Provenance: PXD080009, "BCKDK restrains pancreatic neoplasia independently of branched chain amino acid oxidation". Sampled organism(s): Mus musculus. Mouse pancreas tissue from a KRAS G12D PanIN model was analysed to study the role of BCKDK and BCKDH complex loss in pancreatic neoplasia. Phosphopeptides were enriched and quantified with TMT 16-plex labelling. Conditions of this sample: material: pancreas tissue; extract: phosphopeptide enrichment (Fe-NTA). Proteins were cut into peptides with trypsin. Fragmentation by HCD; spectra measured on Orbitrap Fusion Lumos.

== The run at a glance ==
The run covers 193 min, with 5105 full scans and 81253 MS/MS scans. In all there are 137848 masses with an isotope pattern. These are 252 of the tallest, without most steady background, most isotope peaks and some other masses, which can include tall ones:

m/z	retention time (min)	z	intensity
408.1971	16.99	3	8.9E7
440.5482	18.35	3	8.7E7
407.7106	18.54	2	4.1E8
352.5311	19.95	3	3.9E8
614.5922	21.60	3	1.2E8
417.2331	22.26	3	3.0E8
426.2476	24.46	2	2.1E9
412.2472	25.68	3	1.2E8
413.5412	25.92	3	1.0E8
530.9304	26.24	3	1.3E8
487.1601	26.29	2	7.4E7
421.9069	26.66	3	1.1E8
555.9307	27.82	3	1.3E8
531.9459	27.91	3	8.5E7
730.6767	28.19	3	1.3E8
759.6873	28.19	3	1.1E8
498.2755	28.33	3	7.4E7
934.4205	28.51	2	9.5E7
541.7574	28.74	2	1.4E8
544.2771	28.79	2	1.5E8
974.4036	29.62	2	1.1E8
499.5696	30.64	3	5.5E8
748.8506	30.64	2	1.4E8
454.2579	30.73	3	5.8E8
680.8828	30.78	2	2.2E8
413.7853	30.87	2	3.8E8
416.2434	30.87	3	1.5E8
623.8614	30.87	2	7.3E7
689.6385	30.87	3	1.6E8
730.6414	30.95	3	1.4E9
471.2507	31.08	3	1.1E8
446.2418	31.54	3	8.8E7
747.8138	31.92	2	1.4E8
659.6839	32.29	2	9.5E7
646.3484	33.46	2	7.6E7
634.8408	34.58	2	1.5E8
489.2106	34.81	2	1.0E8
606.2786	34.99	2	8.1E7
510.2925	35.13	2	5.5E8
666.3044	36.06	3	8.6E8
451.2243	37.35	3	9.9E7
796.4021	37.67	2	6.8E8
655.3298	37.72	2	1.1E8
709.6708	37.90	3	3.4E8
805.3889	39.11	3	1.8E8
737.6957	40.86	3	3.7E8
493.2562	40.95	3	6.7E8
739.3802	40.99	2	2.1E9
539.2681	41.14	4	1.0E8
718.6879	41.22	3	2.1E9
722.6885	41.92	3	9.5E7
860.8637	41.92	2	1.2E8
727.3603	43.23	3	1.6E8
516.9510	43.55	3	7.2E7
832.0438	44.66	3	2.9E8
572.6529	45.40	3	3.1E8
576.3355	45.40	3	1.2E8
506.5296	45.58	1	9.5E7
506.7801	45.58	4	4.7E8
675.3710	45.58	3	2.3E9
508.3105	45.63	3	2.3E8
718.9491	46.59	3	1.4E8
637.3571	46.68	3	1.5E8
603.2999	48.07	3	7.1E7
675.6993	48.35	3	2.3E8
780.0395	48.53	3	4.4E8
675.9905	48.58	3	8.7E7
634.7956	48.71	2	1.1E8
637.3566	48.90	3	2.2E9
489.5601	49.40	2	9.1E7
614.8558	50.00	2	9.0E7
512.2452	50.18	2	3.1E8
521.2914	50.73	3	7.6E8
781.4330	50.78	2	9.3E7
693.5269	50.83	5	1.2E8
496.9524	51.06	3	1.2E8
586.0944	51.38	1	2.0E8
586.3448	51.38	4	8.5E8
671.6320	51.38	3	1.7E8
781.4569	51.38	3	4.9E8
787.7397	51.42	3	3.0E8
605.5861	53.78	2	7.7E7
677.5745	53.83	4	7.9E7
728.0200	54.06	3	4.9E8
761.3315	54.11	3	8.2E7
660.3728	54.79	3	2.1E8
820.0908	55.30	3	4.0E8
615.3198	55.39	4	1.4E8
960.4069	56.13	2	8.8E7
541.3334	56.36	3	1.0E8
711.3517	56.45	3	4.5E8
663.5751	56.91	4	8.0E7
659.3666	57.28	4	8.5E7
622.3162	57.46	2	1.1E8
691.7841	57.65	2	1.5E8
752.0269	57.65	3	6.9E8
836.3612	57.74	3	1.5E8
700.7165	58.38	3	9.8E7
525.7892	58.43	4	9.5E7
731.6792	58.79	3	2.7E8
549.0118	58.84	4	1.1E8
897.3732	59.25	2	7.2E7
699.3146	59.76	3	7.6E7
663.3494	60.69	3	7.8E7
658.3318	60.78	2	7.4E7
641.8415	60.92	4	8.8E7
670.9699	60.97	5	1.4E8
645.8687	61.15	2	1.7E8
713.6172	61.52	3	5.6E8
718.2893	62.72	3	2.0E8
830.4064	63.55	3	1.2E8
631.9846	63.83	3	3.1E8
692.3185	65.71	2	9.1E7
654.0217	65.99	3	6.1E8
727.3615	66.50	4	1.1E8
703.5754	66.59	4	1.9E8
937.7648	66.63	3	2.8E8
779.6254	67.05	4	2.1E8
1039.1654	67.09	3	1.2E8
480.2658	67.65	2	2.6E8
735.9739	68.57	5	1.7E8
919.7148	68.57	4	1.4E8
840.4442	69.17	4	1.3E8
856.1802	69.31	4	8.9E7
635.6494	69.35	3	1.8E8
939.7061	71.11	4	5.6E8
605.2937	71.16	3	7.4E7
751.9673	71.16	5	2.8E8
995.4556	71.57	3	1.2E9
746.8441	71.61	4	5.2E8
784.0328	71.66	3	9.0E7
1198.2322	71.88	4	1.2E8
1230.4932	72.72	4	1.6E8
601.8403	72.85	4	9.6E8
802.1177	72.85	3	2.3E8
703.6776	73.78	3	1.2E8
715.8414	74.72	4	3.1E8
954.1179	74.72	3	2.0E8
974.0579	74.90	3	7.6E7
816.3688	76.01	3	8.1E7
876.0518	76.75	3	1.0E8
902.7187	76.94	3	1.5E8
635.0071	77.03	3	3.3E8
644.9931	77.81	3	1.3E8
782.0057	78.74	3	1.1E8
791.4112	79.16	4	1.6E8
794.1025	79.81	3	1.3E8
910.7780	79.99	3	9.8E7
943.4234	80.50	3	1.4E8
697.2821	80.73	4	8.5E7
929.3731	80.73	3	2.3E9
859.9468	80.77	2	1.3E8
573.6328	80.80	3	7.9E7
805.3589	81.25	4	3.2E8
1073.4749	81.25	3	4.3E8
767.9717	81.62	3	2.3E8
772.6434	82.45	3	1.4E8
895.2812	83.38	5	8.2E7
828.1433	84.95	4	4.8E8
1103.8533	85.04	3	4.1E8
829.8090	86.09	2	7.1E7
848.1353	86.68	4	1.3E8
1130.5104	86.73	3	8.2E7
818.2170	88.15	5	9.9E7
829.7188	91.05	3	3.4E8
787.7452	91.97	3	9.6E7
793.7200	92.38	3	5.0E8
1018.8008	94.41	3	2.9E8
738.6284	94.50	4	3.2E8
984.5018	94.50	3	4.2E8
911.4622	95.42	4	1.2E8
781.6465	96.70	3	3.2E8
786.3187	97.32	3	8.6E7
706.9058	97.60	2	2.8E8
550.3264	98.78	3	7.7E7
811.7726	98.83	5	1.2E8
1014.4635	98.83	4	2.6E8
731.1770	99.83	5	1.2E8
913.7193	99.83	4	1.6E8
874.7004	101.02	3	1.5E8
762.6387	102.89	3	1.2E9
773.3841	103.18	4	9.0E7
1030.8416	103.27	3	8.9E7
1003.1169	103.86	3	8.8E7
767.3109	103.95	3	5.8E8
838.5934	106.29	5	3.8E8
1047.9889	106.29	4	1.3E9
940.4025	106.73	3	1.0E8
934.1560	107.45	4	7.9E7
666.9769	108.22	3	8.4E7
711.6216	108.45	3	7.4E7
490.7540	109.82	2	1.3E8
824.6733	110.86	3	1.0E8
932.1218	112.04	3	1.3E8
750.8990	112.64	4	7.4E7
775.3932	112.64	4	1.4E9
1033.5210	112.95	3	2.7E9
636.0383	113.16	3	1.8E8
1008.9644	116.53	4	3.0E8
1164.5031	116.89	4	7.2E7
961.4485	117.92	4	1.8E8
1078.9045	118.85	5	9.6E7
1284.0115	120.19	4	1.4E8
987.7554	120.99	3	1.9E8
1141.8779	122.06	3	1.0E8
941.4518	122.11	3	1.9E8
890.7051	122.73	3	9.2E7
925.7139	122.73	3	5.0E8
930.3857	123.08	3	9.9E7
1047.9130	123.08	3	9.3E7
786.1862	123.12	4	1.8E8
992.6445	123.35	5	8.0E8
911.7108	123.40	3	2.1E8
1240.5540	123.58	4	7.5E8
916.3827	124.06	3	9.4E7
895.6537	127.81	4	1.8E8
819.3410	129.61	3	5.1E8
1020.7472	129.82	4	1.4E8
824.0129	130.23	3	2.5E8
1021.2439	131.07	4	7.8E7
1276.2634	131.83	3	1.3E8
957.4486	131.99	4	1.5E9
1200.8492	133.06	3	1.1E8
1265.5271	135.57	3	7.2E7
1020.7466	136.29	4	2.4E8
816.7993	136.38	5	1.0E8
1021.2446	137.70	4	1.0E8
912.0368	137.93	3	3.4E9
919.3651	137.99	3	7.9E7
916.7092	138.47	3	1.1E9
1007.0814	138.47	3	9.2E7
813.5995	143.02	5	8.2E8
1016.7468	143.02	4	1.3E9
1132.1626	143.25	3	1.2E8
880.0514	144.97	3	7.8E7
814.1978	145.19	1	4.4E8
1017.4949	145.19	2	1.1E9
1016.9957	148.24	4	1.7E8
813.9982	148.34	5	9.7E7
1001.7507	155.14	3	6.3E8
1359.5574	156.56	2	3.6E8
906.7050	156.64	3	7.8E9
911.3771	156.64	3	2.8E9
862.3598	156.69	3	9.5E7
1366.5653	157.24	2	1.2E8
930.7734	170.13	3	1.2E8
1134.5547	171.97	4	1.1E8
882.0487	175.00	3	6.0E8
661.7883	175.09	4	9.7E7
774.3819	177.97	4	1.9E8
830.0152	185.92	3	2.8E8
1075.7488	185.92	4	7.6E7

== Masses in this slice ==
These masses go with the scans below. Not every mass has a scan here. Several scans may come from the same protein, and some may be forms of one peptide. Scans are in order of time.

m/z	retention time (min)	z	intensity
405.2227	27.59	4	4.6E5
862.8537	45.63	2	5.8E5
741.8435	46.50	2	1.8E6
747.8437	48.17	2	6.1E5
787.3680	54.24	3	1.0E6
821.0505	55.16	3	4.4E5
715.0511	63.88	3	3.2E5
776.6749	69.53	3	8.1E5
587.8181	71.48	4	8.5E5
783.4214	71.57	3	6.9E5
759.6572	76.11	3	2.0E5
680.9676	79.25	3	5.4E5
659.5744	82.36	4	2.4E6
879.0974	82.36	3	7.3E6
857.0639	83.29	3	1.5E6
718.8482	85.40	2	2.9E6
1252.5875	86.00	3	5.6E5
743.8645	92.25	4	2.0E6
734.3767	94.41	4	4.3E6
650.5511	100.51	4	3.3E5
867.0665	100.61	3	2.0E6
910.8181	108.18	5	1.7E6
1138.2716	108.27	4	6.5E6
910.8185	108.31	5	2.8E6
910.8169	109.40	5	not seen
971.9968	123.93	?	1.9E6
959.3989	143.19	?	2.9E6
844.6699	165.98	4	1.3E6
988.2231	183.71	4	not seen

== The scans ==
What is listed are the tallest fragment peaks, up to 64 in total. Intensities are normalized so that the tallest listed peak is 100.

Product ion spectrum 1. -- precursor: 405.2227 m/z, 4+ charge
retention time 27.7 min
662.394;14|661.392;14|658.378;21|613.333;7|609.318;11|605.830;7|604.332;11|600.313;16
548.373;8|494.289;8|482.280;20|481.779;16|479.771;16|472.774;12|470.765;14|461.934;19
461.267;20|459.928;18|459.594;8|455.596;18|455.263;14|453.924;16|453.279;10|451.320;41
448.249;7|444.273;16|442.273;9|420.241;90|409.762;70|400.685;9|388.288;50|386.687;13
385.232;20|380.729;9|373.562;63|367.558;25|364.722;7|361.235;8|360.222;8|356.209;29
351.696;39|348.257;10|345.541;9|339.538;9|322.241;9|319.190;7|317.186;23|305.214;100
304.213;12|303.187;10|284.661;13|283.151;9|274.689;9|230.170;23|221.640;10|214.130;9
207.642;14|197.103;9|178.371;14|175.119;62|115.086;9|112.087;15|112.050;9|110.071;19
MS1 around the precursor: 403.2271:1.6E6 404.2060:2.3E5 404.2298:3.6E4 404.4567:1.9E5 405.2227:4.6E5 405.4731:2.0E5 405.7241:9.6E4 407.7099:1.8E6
Peak annotations:
| m/z | ion |
|---|---|
| 305.214 | cleaved tag |
| 420.241 | b1 |
| 409.762 | y4(2+) |
| 175.119 | y1 |
| 351.696 | b4-H3PO4(2+) |
| 317.186 | b3(2+) |
| 444.273 | y5-H3PO4(2+) |
| 112.087 | imm R-NH3 |
| 304.213 | y2(2+) |
| 380.729 | prec-H3PO4(4+) |
| 400.685 | b4(2+) |
| 361.235 | y3(2+) |
First choice: (+304.21)-DGRS(+79.97)PNK(+304.21)R [99%]
Source protein: Protein capicua homolog (Cic, Q924A2)

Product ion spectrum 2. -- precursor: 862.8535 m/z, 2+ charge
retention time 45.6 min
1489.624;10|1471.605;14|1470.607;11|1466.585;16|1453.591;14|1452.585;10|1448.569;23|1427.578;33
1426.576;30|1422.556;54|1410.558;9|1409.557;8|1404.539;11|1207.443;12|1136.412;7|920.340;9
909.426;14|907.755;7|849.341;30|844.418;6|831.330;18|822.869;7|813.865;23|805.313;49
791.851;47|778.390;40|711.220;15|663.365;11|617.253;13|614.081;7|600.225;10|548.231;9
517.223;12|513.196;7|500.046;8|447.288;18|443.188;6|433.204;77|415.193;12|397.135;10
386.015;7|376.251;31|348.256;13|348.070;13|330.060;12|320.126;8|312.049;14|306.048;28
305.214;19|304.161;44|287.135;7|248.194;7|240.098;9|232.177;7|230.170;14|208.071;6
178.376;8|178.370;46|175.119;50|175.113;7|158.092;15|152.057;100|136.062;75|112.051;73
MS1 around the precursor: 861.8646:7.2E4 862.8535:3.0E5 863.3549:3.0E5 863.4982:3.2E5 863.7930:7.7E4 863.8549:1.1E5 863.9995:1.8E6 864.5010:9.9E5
Peak annotations:
| m/z | ion |
|---|---|
| 433.204 | y3 |
| 175.119 | y1 |
| 304.161 | y2 |
| 778.390 | b5 |
| 376.251 | b1 |
| 849.341 | y7-H3PO4 |
| 813.865 | prec-H3PO4(2+) |
| 305.214 | cleaved tag |
| 447.288 | b2 |
| 158.092 | y1-NH3 |
| 909.426 | b6 |
| 348.256 | a1 |
| 617.253 | y5-H3PO4 |
| 415.193 | y3-H2O |
| 663.365 | b4 |
| 548.231 | y4 |
| 287.135 | y2-NH3 |
First choice: (+304.21)-AASEDMTS(+79.97)DEER [95%]
Source protein: Protein capicua homolog (Cic, Q924A2)

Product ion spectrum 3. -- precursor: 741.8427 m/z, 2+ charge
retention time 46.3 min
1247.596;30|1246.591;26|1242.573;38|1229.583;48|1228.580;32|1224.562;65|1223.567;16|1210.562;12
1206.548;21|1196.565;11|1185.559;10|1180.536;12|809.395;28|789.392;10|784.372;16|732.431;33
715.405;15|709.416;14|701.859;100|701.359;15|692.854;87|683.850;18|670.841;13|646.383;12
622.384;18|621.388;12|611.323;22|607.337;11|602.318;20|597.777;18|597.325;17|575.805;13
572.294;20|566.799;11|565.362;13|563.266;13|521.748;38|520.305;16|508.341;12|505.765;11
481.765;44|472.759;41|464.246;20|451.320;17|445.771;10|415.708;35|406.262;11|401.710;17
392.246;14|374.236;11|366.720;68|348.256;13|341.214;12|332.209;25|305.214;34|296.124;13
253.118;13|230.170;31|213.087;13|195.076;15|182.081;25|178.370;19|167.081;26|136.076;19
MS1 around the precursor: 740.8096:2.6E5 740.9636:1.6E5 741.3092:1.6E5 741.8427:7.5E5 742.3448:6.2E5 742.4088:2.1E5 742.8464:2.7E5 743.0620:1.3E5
Peak annotations:
| m/z | ion |
|---|---|
| 692.854 | prec-H3PO4(2+) |
| 472.759 | b6-H3PO4(2+) |
| 521.748 | b6(2+) |
| 305.214 | cleaved tag |
| 732.431 | b4-H3PO4 |
| 182.081 | y1 |
| 602.318 | b9-H3PO4(2+) |
| 136.076 | imm Y |
| 253.118 | y2 |
| 563.266 | b7-H2O(2+) |
| 646.383 | b3-NH3 |
| 566.799 | b8-H3PO4(2+) |
| 406.262 | b1 |
First choice: (+304.21)-TTRS(+79.97)PDTSAY [99%]
Source protein: Microtubule-associated protein 1B (Map1b, P14873)

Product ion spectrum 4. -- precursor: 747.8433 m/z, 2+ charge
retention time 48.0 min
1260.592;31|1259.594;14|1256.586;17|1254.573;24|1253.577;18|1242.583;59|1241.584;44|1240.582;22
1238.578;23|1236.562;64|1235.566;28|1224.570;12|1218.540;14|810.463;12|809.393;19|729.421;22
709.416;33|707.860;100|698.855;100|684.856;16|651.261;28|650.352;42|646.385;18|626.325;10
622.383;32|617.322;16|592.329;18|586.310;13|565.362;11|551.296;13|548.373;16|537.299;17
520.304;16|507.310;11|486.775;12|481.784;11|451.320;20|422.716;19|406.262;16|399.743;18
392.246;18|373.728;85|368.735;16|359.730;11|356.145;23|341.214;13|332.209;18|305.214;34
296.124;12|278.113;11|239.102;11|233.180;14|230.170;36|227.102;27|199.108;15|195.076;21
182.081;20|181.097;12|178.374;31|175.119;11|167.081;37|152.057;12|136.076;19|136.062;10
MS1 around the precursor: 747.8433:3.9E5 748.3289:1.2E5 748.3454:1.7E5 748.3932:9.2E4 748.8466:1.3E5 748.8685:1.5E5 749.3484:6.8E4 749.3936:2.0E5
Peak annotations:
| m/z | ion |
|---|---|
| 698.855 | prec-H3PO4(2+) |
| 305.214 | cleaved tag |
| 651.261 | y6 |
| 1238.578 | b8-H2O |
| 182.081 | y1 |
| 136.076 | imm Y |
| 646.385 | b3-NH3 |
| 1256.586 | b8 |
| 406.262 | b1 |
| 551.296 | b7-H3PO4(2+) |
| 486.775 | b6-H3PO4(2+) |
| 296.124 | y3 |
| 278.113 | y3-H2O |
| 507.310 | b2 |
| 239.102 | y2 |
First choice: (+304.21)-TTRT(+79.97)PEEGGY [90%]
Source protein: Microtubule-associated protein 1B (Map1b, P14873)

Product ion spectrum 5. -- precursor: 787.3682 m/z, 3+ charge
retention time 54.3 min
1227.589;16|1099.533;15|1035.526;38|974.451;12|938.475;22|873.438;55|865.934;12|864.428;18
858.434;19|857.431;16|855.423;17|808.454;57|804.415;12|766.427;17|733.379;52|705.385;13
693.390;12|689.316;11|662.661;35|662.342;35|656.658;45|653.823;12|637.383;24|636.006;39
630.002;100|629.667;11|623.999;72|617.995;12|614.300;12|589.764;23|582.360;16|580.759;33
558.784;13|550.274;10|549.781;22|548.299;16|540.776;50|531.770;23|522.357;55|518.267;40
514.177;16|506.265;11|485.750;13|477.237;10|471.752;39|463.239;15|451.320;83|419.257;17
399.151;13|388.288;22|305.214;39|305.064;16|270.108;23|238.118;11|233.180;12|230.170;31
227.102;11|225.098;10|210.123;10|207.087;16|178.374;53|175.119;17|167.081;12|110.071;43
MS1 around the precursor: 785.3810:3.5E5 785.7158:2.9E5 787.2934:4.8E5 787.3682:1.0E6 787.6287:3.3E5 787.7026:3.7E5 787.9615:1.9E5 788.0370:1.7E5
Peak annotations:
| m/z | ion |
|---|---|
| 451.320 | y1 |
| 873.438 | b6-H3PO4 |
| 522.357 | y2 |
| 733.379 | b4 |
| 518.267 | y7(2+) |
| 305.214 | cleaved tag |
| 1035.526 | y7 |
| 662.342 | b3 |
| 637.383 | y3 |
| 270.108 | int. PGD |
| 938.475 | y6 |
| 864.428 | y5-NH3 |
| 419.257 | b1 |
| 766.427 | y4 |
| 514.177 | int. PGDED |
| 1227.589 | b9-H3PO4 |
| 548.299 | b2 |
| 1099.533 | b8-H3PO4 |
| 399.151 | int. PGDE |
| 705.385 | a4 |
| 804.415 | b5 |
First choice: (+304.21)-NENAAS(+79.97)PEQPGDEDAK(+304.21) [99%]
Source protein: RNA cytosine C(5)-methyltransferase NSUN2 (Nsun2, Q1HFZ0)

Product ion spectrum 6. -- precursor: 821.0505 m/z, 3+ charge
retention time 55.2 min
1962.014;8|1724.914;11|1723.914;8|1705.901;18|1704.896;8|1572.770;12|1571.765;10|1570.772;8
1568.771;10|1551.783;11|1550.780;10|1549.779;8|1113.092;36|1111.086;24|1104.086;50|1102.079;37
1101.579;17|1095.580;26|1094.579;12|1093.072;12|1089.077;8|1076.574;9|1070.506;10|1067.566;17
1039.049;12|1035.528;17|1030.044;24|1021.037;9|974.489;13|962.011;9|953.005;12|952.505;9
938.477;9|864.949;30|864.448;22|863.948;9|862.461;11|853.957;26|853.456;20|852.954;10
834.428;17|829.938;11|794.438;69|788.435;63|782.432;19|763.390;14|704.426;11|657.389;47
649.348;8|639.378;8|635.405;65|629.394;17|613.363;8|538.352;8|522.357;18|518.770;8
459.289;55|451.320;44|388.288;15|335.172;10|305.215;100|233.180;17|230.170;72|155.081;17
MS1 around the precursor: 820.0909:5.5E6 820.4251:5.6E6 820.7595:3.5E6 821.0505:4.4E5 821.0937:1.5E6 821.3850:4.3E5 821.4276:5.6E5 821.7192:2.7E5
Against scan 5, this peptide measures about 101.05 Da heavier. Shared peaks include that scan's y1, y2, y6 and y7. Shifted by that mass: that scan's b2 to 649.348 (b3 here), b3 to 763.390 (b4 here), b4 to 834.428 (b5 here).
Peak annotations:
| m/z | ion |
|---|---|
| 305.215 | cleaved tag |
| 451.320 | y1 |
| 522.357 | y2 |
| 1035.528 | y7 |
| 834.428 | b5 |
| 763.390 | b4 |
| 974.489 | b7-H3PO4 |
| 938.477 | y6 |
| 649.348 | b3 |
First choice: (+304.21)-TNENAAS(+79.97)PEQPGDEDAK(+304.21) [90%]
Source protein: RNA cytosine C(5)-methyltransferase NSUN2 (Nsun2, Q1HFZ0)

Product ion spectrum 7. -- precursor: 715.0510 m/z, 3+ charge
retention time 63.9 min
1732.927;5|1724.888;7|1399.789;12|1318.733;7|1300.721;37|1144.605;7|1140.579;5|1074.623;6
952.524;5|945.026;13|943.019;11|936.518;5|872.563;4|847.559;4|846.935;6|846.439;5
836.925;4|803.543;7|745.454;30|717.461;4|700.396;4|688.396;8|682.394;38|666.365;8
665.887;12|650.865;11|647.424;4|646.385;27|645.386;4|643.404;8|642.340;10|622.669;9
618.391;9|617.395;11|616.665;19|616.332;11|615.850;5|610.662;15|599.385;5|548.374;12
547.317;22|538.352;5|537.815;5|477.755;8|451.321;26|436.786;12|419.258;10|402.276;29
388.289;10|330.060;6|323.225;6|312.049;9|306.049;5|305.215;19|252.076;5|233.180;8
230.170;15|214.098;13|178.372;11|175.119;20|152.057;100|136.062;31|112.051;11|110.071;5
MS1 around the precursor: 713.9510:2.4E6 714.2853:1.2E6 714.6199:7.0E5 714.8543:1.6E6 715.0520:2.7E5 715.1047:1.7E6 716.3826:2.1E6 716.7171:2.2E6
Peak annotations:
| m/z | ion |
|---|---|
| 682.394 | prec-H3PO4(3+) |
| 1300.721 | y9-H3PO4 |
| 745.454 | b4 |
| 402.276 | y4(2+) |
| 646.385 | b3 |
| 547.317 | b2 |
| 175.119 | y1 |
| 305.215 | cleaved tag |
| 436.786 | y5-H3PO4(2+) |
| 1399.789 | y10-H3PO4 |
| 650.865 | y9-H3PO4(2+) |
| 419.258 | b1 |
| 618.391 | a3 |
| 1724.888 | y12 |
| 803.543 | y4 |
| 1074.623 | y7-H3PO4 |
| 952.524 | y5-H2O |
| 537.815 | y7-H3PO4(2+) |
| 700.396 | y10-H3PO4(2+) |
| 717.461 | a4 |
| 872.563 | y5-H3PO4 |
First choice: (+304.21)-NQVVPESDS(+79.97)PVK(+304.21)R [99%]
Source protein: DNA ligase 1 (Lig1, P37913)

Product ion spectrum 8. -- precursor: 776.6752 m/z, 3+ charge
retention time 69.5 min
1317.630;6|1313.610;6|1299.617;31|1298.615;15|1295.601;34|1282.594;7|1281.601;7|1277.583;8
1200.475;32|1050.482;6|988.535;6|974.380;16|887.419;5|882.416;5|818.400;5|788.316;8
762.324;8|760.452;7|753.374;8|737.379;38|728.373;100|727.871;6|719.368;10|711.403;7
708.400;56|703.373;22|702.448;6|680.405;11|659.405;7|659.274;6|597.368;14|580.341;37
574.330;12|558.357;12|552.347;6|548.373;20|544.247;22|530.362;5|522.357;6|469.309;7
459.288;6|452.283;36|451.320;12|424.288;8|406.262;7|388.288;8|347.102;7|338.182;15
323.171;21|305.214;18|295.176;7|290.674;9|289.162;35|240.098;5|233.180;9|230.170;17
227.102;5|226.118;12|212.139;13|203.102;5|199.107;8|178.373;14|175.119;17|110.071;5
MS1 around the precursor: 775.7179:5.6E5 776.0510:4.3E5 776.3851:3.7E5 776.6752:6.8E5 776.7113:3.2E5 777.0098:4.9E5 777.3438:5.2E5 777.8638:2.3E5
Peak annotations:
| m/z | ion |
|---|---|
| 708.400 | b3 |
| 580.341 | b2 |
| 452.283 | b1 |
| 289.162 | y3 |
| 1200.475 | y12-H3PO4 |
| 544.247 | y6-H3PO4 |
| 323.171 | int. QPP |
| 305.214 | cleaved tag |
| 175.119 | y1 |
| 974.380 | y10-H3PO4 |
| 680.405 | a3 |
| 788.316 | y8-H3PO4 |
| 424.288 | a1 |
| 659.274 | y7-H3PO4 |
| 552.347 | a2 |
First choice: (+304.21)-FQQPPQPEGEEDAS(+79.97)DGGR [99%]
Source protein: RNA cytosine C(5)-methyltransferase NSUN2 (Nsun2, Q1HFZ0)

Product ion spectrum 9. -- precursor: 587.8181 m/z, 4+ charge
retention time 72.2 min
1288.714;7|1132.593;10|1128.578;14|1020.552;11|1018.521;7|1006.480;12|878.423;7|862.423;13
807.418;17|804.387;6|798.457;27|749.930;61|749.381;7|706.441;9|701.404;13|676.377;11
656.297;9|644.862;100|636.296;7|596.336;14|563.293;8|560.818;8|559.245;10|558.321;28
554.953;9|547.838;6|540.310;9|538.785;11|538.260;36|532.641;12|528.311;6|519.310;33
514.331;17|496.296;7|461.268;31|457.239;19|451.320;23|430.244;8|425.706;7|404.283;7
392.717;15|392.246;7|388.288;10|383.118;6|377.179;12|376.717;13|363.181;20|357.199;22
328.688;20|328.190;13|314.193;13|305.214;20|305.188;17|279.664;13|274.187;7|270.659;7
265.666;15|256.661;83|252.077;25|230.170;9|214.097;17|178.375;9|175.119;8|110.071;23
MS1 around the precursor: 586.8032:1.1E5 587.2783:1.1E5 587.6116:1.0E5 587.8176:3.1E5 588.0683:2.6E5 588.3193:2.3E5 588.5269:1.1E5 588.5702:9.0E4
Peak annotations:
| m/z | ion |
|---|---|
| 644.862 | y9(2+) |
| 749.930 | y11(2+) |
| 461.268 | b2-H3PO4 |
| 558.321 | b3-H3PO4 |
| 798.457 | y12(2+) |
| 451.320 | y1 |
| 305.214 | cleaved tag |
| 596.336 | y8(2+) |
| 701.404 | y10(2+) |
| 532.641 | y12(3+) |
| 559.245 | b2 |
| 706.441 | y4 |
| 656.297 | b3 |
| 430.244 | y9(3+) |
| 560.818 | y7(2+) |
| 496.296 | y6(2+) |
| 1288.714 | y9 |
| 392.246 | b1 |
First choice: (+304.21)-SS(+79.97)PPPPLPAEERPGTK(+304.21) [95%]
Source protein: Protein capicua homolog (Cic, Q924A2)

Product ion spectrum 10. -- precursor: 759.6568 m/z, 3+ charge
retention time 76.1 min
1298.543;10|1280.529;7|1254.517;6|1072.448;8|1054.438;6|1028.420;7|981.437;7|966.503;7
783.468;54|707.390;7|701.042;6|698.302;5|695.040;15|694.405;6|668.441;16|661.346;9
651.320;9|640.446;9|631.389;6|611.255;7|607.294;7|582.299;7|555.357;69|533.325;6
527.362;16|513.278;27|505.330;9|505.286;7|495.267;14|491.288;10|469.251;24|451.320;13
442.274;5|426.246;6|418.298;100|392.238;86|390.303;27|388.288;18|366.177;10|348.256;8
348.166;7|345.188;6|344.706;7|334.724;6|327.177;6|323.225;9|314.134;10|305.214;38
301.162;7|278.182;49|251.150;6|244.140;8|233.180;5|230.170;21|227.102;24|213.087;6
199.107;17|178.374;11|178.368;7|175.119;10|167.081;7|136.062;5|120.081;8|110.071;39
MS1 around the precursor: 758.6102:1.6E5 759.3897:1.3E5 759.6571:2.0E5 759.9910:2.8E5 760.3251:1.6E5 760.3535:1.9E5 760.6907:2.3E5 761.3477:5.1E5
Peak annotations:
| m/z | ion |
|---|---|
| 418.298 | b1 |
| 392.238 | b4(2+) |
| 555.357 | b2 |
| 783.468 | b4 |
| 278.182 | b2(2+) |
| 110.071 | imm H |
| 305.214 | cleaved tag |
| 513.278 | y5-H3PO4 |
| 390.303 | a1 |
| 227.102 | int. PE |
| 199.107 | int. PE-CO |
| 668.441 | b3 |
| 527.362 | a2 |
| 175.119 | y1 |
| 366.177 | int. HID |
| 314.134 | int. PES |
| 640.446 | a3 |
| 244.140 | y2-H3PO4 |
| 611.255 | y5 |
| 505.286 | b6(2+) |
| 345.188 | y3-H3PO4 |
| 334.724 | b3(2+) |
| 213.087 | int. DP |
| 251.150 | int. HI |
First choice: (+304.21)-IHIDPESQDC(+57.02)S(+79.97)PATS(+79.97)R [75%]; else (+304.21)-IHIDPES(+79.97)QDC(+57.02)SPATS(+79.97)R [15%]
Source protein: PDZ and LIM domain protein 4 (Pdlim4, P70271)

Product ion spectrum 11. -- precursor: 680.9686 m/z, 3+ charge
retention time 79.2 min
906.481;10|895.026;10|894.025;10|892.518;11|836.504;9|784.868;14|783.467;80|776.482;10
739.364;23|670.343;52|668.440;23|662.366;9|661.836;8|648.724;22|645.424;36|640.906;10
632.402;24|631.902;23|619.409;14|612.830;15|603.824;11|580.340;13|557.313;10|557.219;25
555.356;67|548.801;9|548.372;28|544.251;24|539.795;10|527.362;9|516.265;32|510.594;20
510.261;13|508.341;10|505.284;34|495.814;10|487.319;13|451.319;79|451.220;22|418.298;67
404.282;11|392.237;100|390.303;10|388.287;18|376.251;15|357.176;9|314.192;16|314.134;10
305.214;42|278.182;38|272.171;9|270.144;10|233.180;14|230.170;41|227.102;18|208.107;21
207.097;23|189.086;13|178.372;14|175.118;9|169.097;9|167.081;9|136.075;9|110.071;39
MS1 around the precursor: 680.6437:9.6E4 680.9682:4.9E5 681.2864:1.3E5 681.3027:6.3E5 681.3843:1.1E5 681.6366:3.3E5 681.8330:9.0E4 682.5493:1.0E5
Peak annotations:
| m/z | ion |
|---|---|
| 392.237 | b4(2+) |
| 783.467 | b4 |
| 555.356 | b2 |
| 418.298 | b1 |
| 670.343 | b9(2+) |
| 305.214 | cleaved tag |
| 110.071 | imm H |
| 278.182 | b2(2+) |
| 505.284 | b6(2+) |
| 557.219 | int. PESQD |
| 207.097 | y2 |
| 668.440 | b3 |
| 227.102 | int. PE |
| 612.830 | b8(2+) |
| 784.868 | b11-H3PO4(2+) |
| 189.086 | y2-H2O |
| 603.824 | b8-H2O(2+) |
| 539.795 | b7-H2O(2+) |
| 390.303 | a1 |
| 314.134 | int. PES |
| 270.144 | int. PAT |
| 169.097 | int. PA |
| 548.801 | b7(2+) |
| 357.176 | y4-H2O |
| 527.362 | a2 |
| 661.836 | b9-NH3(2+) |
First choice: (+304.21)-IHIDPESQDC(+57.02)S(+79.97)PATS [98%]
Source protein: PDZ and LIM domain protein 4 (Pdlim4, P70271)

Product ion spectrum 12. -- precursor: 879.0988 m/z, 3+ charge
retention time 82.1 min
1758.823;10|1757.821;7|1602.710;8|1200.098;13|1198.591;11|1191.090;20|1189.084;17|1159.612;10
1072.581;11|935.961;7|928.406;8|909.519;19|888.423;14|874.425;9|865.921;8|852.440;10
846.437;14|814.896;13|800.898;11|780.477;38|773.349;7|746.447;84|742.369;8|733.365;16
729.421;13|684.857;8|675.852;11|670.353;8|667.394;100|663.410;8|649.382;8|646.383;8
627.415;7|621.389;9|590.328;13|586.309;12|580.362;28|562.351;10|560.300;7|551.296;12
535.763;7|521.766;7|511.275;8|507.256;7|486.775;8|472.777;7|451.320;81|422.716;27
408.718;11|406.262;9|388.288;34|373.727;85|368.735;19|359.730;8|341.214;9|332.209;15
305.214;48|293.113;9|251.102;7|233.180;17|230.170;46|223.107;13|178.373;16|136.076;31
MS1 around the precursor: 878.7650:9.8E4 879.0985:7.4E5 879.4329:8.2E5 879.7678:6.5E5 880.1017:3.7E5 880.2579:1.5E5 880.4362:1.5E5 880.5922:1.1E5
Peak annotations:
| m/z | ion |
|---|---|
| 667.394 | y3 |
| 373.727 | b4-H3PO4(2+) |
| 746.447 | b4-H3PO4 |
| 451.320 | y1 |
| 305.214 | cleaved tag |
| 780.477 | y4 |
| 136.076 | imm Y |
| 580.362 | y2 |
| 422.716 | b4(2+) |
| 909.519 | y5 |
| 733.365 | b11-H3PO4(2+) |
| 332.209 | b3(2+) |
| 846.437 | prec-H3PO4(3+) |
| 814.896 | b12-H3PO4(2+) |
| 223.107 | int. YS-CO |
| 551.296 | b7-H3PO4(2+) |
| 1072.581 | y6 |
| 1159.612 | y7 |
| 562.351 | y2-H2O |
| 1758.823 | b13-H3PO4+i |
| 406.262 | b1 |
| 293.113 | int. YE |
| 928.406 | b13(2+) |
| 486.775 | b6-H3PO4(2+) |
| 649.382 | y3-H2O |
| 663.410 | b3 |
| 646.383 | b3-NH3 |
| 935.961 | b14-H3PO4(2+) |
| 535.763 | b6(2+) |
| 251.102 | int. YS |
| 773.349 | b11-H2O(2+) |
| 1757.821 | b13-H3PO4 |
First choice: (+304.21)-TTRT(+79.97)PEEGGYSYEISEK(+304.21) [99%]
Source protein: Microtubule-associated protein 1B (Map1b, P14873)

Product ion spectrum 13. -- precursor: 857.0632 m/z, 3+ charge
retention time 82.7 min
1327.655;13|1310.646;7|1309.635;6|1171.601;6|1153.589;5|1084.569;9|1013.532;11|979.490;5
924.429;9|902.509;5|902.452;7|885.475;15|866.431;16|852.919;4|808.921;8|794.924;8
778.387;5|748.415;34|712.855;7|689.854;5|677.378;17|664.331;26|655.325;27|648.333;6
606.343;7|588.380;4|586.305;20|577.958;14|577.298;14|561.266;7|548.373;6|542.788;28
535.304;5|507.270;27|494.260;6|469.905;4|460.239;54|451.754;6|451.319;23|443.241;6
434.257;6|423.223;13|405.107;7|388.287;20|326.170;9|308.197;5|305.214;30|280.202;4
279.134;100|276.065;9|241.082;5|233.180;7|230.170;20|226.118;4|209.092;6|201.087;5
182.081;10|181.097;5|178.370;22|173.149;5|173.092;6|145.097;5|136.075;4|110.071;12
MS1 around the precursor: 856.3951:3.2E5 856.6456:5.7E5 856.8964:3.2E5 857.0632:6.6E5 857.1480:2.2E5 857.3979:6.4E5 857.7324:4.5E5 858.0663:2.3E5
Peak annotations:
| m/z | ion |
|---|---|
| 279.134 | y2 |
| 748.415 | b5 |
| 305.214 | cleaved tag |
| 542.788 | b8(2+) |
| 507.270 | b7(2+) |
| 664.331 | b11-H3PO4(2+) |
| 586.305 | b9(2+) |
| 677.378 | b4 |
| 885.475 | b6 |
| 577.298 | b9-H2O(2+) |
| 1327.655 | b11-H3PO4 |
| 423.223 | int. PPID |
| 110.071 | imm H |
| 1013.532 | b7 |
| 182.081 | y1 |
| 1084.569 | b8 |
| 326.170 | int. PID |
| 924.429 | b15(2+) |
| 606.343 | b3 |
| 712.855 | b12-H3PO4(2+) |
| 494.260 | int. PPIDA |
| 443.241 | b6(2+) |
| 434.257 | b1 |
| 1171.601 | b9 |
| 173.092 | int. TA |
| 145.097 | int. TA-CO |
| 535.304 | b2 |
| 308.197 | int. PPI |
| 1153.589 | b9-H2O |
| 201.087 | int. AE |
| 136.075 | imm Y |
First choice: (+304.21)-ETAAAHQASSS(+79.97)PPIDAATAEPY [75%]; else (+304.21)-ETAAAHQASS(+79.97)SPPIDAATAEPY [20%]
Source protein: Microtubule-associated protein 1B (Map1b, P14873)

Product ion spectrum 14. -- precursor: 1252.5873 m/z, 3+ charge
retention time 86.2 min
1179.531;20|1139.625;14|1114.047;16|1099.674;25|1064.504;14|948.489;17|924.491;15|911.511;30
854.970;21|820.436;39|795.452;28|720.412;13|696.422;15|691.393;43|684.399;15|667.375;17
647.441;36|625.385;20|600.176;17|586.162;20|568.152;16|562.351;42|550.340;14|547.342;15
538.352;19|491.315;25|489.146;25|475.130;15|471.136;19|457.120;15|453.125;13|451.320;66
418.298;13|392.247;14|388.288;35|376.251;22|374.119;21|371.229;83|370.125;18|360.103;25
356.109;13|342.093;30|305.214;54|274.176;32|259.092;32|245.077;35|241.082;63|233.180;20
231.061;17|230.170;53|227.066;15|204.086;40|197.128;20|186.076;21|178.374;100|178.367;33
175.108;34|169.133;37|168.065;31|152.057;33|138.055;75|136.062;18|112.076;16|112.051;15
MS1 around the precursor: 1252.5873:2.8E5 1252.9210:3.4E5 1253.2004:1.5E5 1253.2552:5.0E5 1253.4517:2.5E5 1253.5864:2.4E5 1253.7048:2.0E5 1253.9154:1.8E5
Peak annotations:
| m/z | ion |
|---|---|
| 451.320 | y1 |
| 305.214 | cleaved tag |
| 691.393 | y3-NH3 |
| 562.351 | y2-H2O |
| 795.452 | y4 |
| 1099.674 | b4 |
| 376.251 | b1 |
| 667.375 | b3 |
| 924.491 | y5 |
| 550.340 | b4(2+) |
| 720.412 | b7(2+) |
First choice: (+304.21)-AYQK(+304.21)PENAAGS(+79.97)PDEEDYDYESQEK(+304.21) [65%]; else (+304.21)-AYQK(+304.21)PENAAGSPDEEDY(+79.97)DYESQEK(+304.21) [15%]; else (+304.21)-AYQK(+304.21)PENAAGSPDEEDYDY(+79.97)ESQEK(+304.21) [10%]
Source protein: Microtubule-associated protein 1B (Map1b, P14873)

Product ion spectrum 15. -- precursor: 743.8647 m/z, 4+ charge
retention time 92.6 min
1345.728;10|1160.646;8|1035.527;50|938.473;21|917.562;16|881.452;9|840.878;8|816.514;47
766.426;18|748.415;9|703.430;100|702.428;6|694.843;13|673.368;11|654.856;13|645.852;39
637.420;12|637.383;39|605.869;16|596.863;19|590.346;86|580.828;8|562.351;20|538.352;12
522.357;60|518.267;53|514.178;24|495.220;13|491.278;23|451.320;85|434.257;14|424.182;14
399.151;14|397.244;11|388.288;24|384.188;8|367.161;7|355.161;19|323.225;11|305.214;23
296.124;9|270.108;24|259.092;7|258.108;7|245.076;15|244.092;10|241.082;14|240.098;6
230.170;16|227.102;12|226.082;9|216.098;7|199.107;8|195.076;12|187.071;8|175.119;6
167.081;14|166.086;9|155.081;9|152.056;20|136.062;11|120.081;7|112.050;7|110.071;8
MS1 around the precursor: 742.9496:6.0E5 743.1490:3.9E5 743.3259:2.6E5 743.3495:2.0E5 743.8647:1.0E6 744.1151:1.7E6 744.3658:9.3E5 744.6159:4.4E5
Relative to scan 6, the neutral mass is about 511.30 Da heavier. The peaks in common include scan 6's y1, y2, y6 and y7. Moved by the same mass: that scan's b3 to 1160.646 (b8 here), b5 to 1345.728 (b10 here).
Peak annotations:
| m/z | ion |
|---|---|
| 703.430 | b4 |
| 590.346 | b3 |
| 451.320 | y1 |
| 522.357 | y2 |
| 518.267 | y7(2+) |
| 1035.527 | y7 |
| 816.514 | b5 |
| 637.383 | y3 |
| 270.108 | int. PGD |
| 514.178 | int. PGDED |
| 305.214 | cleaved tag |
| 491.278 | b2 |
| 938.473 | y6 |
| 562.351 | a3 |
| 355.161 | int. PEQ |
| 766.426 | y4 |
| 917.562 | b6 |
| 245.076 | int. DE |
| 434.257 | b1 |
| 399.151 | int. PGDE |
| 227.102 | int. PE |
| 244.092 | int. NE |
| 1345.728 | b10 |
| 881.452 | y5 |
| 226.082 | int. NE-H2O |
| 748.415 | y4-H2O |
| 155.081 | int. PG |
| 1160.646 | b8 |
| 187.071 | int. DA |
| 199.107 | int. PE-CO |
| 840.878 | y13-H2O(2+) |
| 258.108 | int. EQ |
| 216.098 | int. TN |
| 240.098 | int. EQ-H2O |
First choice: (+304.21)-EGVILTNENAAS(+79.97)PEQPGDEDAK(+304.21) [99%]
Source protein: RNA cytosine C(5)-methyltransferase NSUN2 (Nsun2, Q1HFZ0)

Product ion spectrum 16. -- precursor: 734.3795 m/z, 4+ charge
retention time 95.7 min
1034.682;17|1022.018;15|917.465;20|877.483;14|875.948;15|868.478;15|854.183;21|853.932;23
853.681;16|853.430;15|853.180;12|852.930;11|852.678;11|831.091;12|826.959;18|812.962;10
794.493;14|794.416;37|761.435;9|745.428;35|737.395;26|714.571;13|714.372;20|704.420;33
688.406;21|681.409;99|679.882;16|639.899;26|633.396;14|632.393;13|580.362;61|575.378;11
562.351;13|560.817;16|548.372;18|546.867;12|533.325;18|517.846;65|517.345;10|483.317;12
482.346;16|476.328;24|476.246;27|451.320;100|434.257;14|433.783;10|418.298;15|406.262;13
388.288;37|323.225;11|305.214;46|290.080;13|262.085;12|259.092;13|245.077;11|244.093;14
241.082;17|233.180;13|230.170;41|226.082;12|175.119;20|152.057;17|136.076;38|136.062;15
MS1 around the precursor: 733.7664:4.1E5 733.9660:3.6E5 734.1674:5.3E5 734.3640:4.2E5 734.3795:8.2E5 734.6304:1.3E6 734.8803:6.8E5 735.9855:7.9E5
Peak annotations:
| m/z | ion |
|---|---|
| 451.320 | y1 |
| 681.409 | y3 |
| 517.846 | b4-H3PO4(2+) |
| 580.362 | y2 |
| 305.214 | cleaved tag |
| 136.076 | imm Y |
| 794.416 | b9(2+) |
| 745.428 | b9-H3PO4(2+) |
| 737.395 | b7(2+) |
| 476.328 | b3(2+) |
| 688.406 | b7-H3PO4(2+) |
| 917.465 | b11-H2O(2+) |
| 826.959 | b10-H3PO4(2+) |
| 1034.682 | b4-H3PO4 |
| 679.882 | b6(2+) |
| 1022.018 | b13-H3PO4(2+) |
| 875.948 | b10(2+) |
| 794.493 | y4 |
| 877.483 | b11-H3PO4(2+) |
| 406.262 | b1 |
| 290.080 | int. C(+57.02)E |
| 562.351 | y2-H2O |
| 262.085 | int. TC(+57.02) |
| 245.077 | int. ED |
First choice: (+304.21)-TIK(+304.21)T(+79.97)PEDGGYTC(+57.02)EITEK(+304.21) [99%]
Source protein: Microtubule-associated protein 1B (Map1b, P14873)

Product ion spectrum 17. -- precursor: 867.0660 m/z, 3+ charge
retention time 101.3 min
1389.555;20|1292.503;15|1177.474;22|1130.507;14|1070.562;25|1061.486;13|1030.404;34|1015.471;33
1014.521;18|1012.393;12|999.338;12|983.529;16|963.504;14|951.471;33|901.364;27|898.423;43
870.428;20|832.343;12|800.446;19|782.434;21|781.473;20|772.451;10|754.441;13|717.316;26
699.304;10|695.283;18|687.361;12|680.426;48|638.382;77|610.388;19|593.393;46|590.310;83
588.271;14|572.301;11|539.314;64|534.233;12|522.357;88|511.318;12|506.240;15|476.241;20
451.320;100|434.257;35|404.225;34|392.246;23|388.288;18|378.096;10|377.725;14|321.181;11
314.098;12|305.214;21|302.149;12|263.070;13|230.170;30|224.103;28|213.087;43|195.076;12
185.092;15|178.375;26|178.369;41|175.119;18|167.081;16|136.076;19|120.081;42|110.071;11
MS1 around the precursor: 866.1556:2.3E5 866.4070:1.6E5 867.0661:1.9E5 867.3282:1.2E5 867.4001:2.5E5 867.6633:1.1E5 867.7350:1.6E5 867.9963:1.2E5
Peak annotations:
| m/z | ion |
|---|---|
| 451.320 | y1 |
| 522.357 | y2 |
| 590.310 | b3-H3PO4 |
| 680.426 | y4 |
| 593.393 | y3 |
| 898.423 | b5 |
| 120.081 | imm F |
| 434.257 | b1 |
| 1070.562 | y8 |
| 305.214 | cleaved tag |
| 870.428 | a5 |
| 781.473 | y5 |
| 800.446 | b5-H3PO4 |
| 136.076 | imm Y |
| 695.283 | int. PLYS(+79.97)PG |
| 983.529 | y7 |
| 963.504 | b6-H3PO4 |
| 1130.507 | b7-H3PO4 |
| 1061.486 | b6 |
| 687.361 | b4-H3PO4 |
| 302.149 | int. PGF |
First choice: (+304.21)-ESS(+79.97)PLYS(+79.97)PGFSDSTSAAK(+304.21) [85%]; else (+304.21)-ES(+79.97)SPLYS(+79.97)PGFSDSTSAAK(+304.21) [10%]
Source protein: Microtubule-associated protein 1B (Map1b, P14873)

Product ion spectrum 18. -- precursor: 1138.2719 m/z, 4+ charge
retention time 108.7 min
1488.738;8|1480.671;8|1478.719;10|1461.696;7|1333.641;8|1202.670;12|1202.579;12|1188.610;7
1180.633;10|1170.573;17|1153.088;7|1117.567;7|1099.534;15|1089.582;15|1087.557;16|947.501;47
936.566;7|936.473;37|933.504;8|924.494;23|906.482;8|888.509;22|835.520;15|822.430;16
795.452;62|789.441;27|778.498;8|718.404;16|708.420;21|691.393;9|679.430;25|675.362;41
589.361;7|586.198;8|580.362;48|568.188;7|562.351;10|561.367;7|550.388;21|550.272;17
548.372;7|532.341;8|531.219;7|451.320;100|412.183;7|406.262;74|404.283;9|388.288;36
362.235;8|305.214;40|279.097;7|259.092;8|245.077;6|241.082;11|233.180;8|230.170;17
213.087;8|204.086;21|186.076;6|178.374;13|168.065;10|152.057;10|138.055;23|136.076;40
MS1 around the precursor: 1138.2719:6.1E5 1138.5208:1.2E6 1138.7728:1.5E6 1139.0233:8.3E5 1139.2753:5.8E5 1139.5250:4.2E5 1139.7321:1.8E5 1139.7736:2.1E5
Peak annotations:
| m/z | ion |
|---|---|
| 451.320 | y1 |
| 406.262 | b1 |
| 795.452 | y4 |
| 580.362 | y2 |
| 947.501 | b11(2+) |
| 675.362 | b4 |
| 305.214 | cleaved tag |
| 136.076 | imm Y |
| 936.473 | b6 |
| 924.494 | y5 |
| 708.420 | y3 |
| 1170.573 | b8 |
| 822.430 | b5 |
| 1087.557 | y6 |
| 1099.534 | b7 |
| 1202.579 | y7 |
| 241.082 | int. EE-H2O |
| 562.351 | y2-H2O |
| 691.393 | y3-NH3 |
| 1333.641 | b9 |
| 259.092 | int. EE |
| 906.482 | y5-H2O |
| 586.198 | int. PDEED |
| 532.341 | a3 |
| 213.087 | int. PD |
| 1480.671 | y9 |
| 1188.610 | b16(2+) |
| 1117.567 | b14(2+) |
| 561.367 | int. QK(+304.21) |
| 531.219 | int. PGDFN |
| 1461.696 | b10 |
| 1153.088 | b15(2+) |
| 279.097 | int. DY |
| 412.183 | int. PENA |
| 245.077 | int. DE |
First choice: (+304.21)-TPGDFNYAYQK(+304.21)PENAAGS(+79.97)PDEEDYDYESQEK(+304.21) [98%]
Source protein: Microtubule-associated protein 1B (Map1b, P14873)

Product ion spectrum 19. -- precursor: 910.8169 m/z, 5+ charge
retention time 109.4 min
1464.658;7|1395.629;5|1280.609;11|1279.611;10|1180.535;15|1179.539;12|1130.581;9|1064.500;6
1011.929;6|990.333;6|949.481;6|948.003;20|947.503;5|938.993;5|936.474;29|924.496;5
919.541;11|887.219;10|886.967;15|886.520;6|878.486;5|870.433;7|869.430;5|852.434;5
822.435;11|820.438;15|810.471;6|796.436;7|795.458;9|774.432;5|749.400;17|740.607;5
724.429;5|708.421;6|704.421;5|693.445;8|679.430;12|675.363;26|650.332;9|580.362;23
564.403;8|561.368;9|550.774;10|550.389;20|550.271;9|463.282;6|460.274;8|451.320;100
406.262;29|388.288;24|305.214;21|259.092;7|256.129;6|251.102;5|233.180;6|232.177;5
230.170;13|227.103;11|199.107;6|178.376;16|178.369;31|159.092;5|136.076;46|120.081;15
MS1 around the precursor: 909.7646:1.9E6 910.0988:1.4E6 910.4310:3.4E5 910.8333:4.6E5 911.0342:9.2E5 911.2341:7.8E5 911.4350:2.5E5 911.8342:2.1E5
The same neutral mass as scan 18, in a different charge state. Shared peaks include scan 18's b5, b6, b11(2+), y1, y2, y3, y4 and y5.
Peak annotations:
| m/z | ion |
|---|---|
| 451.320 | y1 |
| 136.076 | imm Y |
| 406.262 | b1 |
| 936.474 | b6 |
| 675.363 | b4 |
| 580.362 | y2 |
| 305.214 | cleaved tag |
| 120.081 | imm F |
| 822.435 | b5 |
| 795.458 | y4 |
| 708.421 | y3 |
| 724.429 | int. YQK(+304.21) |
| 938.993 | b11-NH3(2+) |
| 947.503 | b11(2+) |
| 924.496 | y5 |
First choice: (+304.21)-TPGDFNYAYQK(+304.21)PENAAGS(+79.97)PDEEDYDYESQEK(+304.21) [60%]; else (+304.21)-TPGDFNYAYQK(+304.21)PENAAGSPDEEDYDY(+79.97)ESQEK(+304.21) [15%]; else (+304.21)-TPGDFNYAYQK(+304.21)PENAAGSPDEEDY(+79.97)DYESQEK(+304.21) [15%]
Source protein: Microtubule-associated protein 1B (Map1b, P14873)

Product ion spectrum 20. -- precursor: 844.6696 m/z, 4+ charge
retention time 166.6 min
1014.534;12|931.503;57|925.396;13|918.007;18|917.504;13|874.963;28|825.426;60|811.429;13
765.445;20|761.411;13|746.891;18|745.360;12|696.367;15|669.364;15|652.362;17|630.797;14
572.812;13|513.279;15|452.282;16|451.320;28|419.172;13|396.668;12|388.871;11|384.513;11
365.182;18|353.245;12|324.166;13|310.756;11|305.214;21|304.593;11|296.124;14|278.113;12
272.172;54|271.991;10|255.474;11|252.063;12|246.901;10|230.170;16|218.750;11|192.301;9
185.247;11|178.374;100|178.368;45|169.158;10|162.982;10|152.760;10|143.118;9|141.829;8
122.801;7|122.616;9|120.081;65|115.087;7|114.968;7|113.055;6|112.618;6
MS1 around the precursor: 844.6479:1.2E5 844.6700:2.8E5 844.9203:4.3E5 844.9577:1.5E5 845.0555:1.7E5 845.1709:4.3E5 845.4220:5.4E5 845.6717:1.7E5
Peak annotations:
| m/z | ion |
|---|---|
| 120.081 | imm F |
| 825.426 | b11(2+) |
| 931.503 | b13(2+) |
| 272.172 | y2 |
| 874.963 | b12(2+) |
| 305.214 | cleaved tag |
| 765.445 | b4 |
| 652.362 | b3 |
| 452.282 | b1 |
| 513.279 | y5-H3PO4 |
| 1014.534 | b15-H3PO4(2+) |
First choice: (+304.21)-FAELPEFRPEEVLPS(+79.97)PTLQSLATS(+79.97)PR [50%]; else (+304.21)-FAELPEFRPEEVLPSPTLQS(+79.97)LATS(+79.97)PR [25%]; else (+304.21)-FAELPEFRPEEVLPSPT(+79.97)LQSLATS(+79.97)PR [5%]; else other [20%]
Source protein: Protein capicua homolog (Cic, Q924A2)

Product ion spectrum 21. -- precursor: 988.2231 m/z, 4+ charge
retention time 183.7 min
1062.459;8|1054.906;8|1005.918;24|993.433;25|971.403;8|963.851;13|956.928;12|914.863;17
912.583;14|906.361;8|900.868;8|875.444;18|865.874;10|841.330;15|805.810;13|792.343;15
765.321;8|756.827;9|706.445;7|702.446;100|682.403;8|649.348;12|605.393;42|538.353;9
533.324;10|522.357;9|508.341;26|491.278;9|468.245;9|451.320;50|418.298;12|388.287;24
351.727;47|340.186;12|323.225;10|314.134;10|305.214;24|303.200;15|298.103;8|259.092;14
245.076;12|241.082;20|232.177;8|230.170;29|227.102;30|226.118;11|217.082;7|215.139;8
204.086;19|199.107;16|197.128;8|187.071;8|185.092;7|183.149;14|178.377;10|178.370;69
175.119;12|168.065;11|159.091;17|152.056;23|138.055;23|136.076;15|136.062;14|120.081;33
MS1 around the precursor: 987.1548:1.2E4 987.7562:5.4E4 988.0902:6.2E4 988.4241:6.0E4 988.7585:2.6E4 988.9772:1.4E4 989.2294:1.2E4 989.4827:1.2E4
Peak annotations:
| m/z | ion |
|---|---|
| 702.446 | y4 |
| 451.320 | y1 |
| 351.727 | y4(2+) |
| 605.393 | y3 |
| 120.081 | imm F |
| 508.341 | y2 |
| 305.214 | cleaved tag |
| 914.863 | b13-H3PO4(2+) |
| 841.330 | b12-H3PO4(2+) |
| 303.200 | y3(2+) |
| 912.583 | y6 |
| 963.851 | b13(2+) |
| 805.810 | b11-H3PO4(2+) |
| 418.298 | b1 |
| 340.186 | int. PEI |
| 314.134 | int. SPE |
| 533.324 | b2 |
| 468.245 | int. PEIQ |
| 1054.906 | b15-H2O(2+) |
| 971.403 | b14-H3PO4(2+) |
First choice: (+304.21)-LDS(+79.97)ETES(+79.97)DHDDAFLSIMSPEIQLPLPPGK(+304.21) [45%]; else (+304.21)-LDS(+79.97)ET(+79.97)ESDHDDAFLSIMSPEIQLPLPPGK(+304.21) [30%]; else (+304.21)-LDSET(+79.97)ES(+79.97)DHDDAFLSIMSPEIQLPLPPGK(+304.21) [15%]
Source protein: Protein capicua homolog (Cic, Q924A2)

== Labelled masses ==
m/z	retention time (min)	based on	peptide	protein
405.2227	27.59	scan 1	(+304.21)-DGRS(+79.97)PNK(+304.21)R	Cic
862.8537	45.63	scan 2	(+304.21)-AASEDMTS(+79.97)DEER	Cic
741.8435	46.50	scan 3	(+304.21)-TTRS(+79.97)PDTSAY	Map1b
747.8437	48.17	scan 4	(+304.21)-TTRT(+79.97)PEEGGY	Map1b
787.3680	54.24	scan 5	(+304.21)-NENAAS(+79.97)PEQPGDEDAK(+304.21)	Nsun2
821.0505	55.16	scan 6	(+304.21)-TNENAAS(+79.97)PEQPGDEDAK(+304.21)	Nsun2
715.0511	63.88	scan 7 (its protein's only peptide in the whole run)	(+304.21)-NQVVPESDS(+79.97)PVK(+304.21)R	Lig1 (rests on one peptide)
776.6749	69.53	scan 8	(+304.21)-FQQPPQPEGEEDAS(+79.97)DGGR	Nsun2
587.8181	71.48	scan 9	(+304.21)-SS(+79.97)PPPPLPAEERPGTK(+304.21)	Cic
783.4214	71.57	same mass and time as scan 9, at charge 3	(+304.21)-SS(+79.97)PPPPLPAEERPGTK(+304.21)	Cic
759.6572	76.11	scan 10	(+304.21)-IHIDPESQDC(+57.02)S(+79.97)PATS(+79.97)R (site uncertain)	Pdlim4
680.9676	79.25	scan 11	(+304.21)-IHIDPESQDC(+57.02)S(+79.97)PATS	Pdlim4
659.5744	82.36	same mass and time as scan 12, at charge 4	(+304.21)-TTRT(+79.97)PEEGGYSYEISEK(+304.21)	Map1b
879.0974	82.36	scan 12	(+304.21)-TTRT(+79.97)PEEGGYSYEISEK(+304.21)	Map1b
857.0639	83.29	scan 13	(+304.21)-ETAAAHQASSS(+79.97)PPIDAATAEPY (site uncertain)	Map1b
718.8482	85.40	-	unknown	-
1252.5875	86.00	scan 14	(+304.21)-AYQK(+304.21)PENAAGS(+79.97)PDEEDYDYESQEK(+304.21) (site uncertain)	Map1b
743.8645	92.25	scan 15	(+304.21)-EGVILTNENAAS(+79.97)PEQPGDEDAK(+304.21)	Nsun2
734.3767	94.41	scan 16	(+304.21)-TIK(+304.21)T(+79.97)PEDGGYTC(+57.02)EITEK(+304.21)	Map1b
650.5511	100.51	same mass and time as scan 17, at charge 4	(+304.21)-ESS(+79.97)PLYS(+79.97)PGFSDSTSAAK(+304.21) (site uncertain)	Map1b
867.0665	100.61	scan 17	(+304.21)-ESS(+79.97)PLYS(+79.97)PGFSDSTSAAK(+304.21) (site uncertain)	Map1b
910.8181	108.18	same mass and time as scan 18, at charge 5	(+304.21)-TPGDFNYAYQK(+304.21)PENAAGS(+79.97)PDEEDYDYESQEK(+304.21)	Map1b
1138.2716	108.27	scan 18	(+304.21)-TPGDFNYAYQK(+304.21)PENAAGS(+79.97)PDEEDYDYESQEK(+304.21)	Map1b
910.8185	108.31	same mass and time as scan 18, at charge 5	(+304.21)-TPGDFNYAYQK(+304.21)PENAAGS(+79.97)PDEEDYDYESQEK(+304.21)	Map1b
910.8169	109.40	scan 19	(+304.21)-TPGDFNYAYQK(+304.21)PENAAGS(+79.97)PDEEDYDYESQEK(+304.21) (site uncertain)	Map1b
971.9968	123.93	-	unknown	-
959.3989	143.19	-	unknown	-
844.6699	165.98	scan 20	(+304.21)-FAELPEFRPEEVLPS(+79.97)PTLQSLATS(+79.97)PR (site uncertain)	Cic
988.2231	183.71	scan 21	(+304.21)-LDS(+79.97)ETES(+79.97)DHDDAFLSIMSPEIQLPLPPGK(+304.21) (site uncertain)	Cic

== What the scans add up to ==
- Scans 1, 2, 9, 20 and 21: 5 peptides of Protein capicua homolog (Cic, Q924A2). These scans cover residues 1047-1075, 1095-1102, 1336-1347, 2147-2162 and 2261-2286 of its 2510 residues.
- Scans 3, 4, 12, 13, 14, 16, 17, 18 and 19: 8 peptides of Microtubule-associated protein 1B (Map1b, P14873). These scans cover residues 1787-1826, 1860-1890, 1925-1958 and 2027-2036 of its 2464 residues.
- Scans 5, 6, 8 and 15: 4 peptides of RNA cytosine C(5)-methyltransferase NSUN2 (Nsun2, Q1HFZ0). These scans cover residues 10-27 and 712-733 of its 757 residues.
- Scans 10 and 11: 2 peptides of PDZ and LIM domain protein 4 (Pdlim4, P70271). These scans cover residues 101-116 of its 330 residues.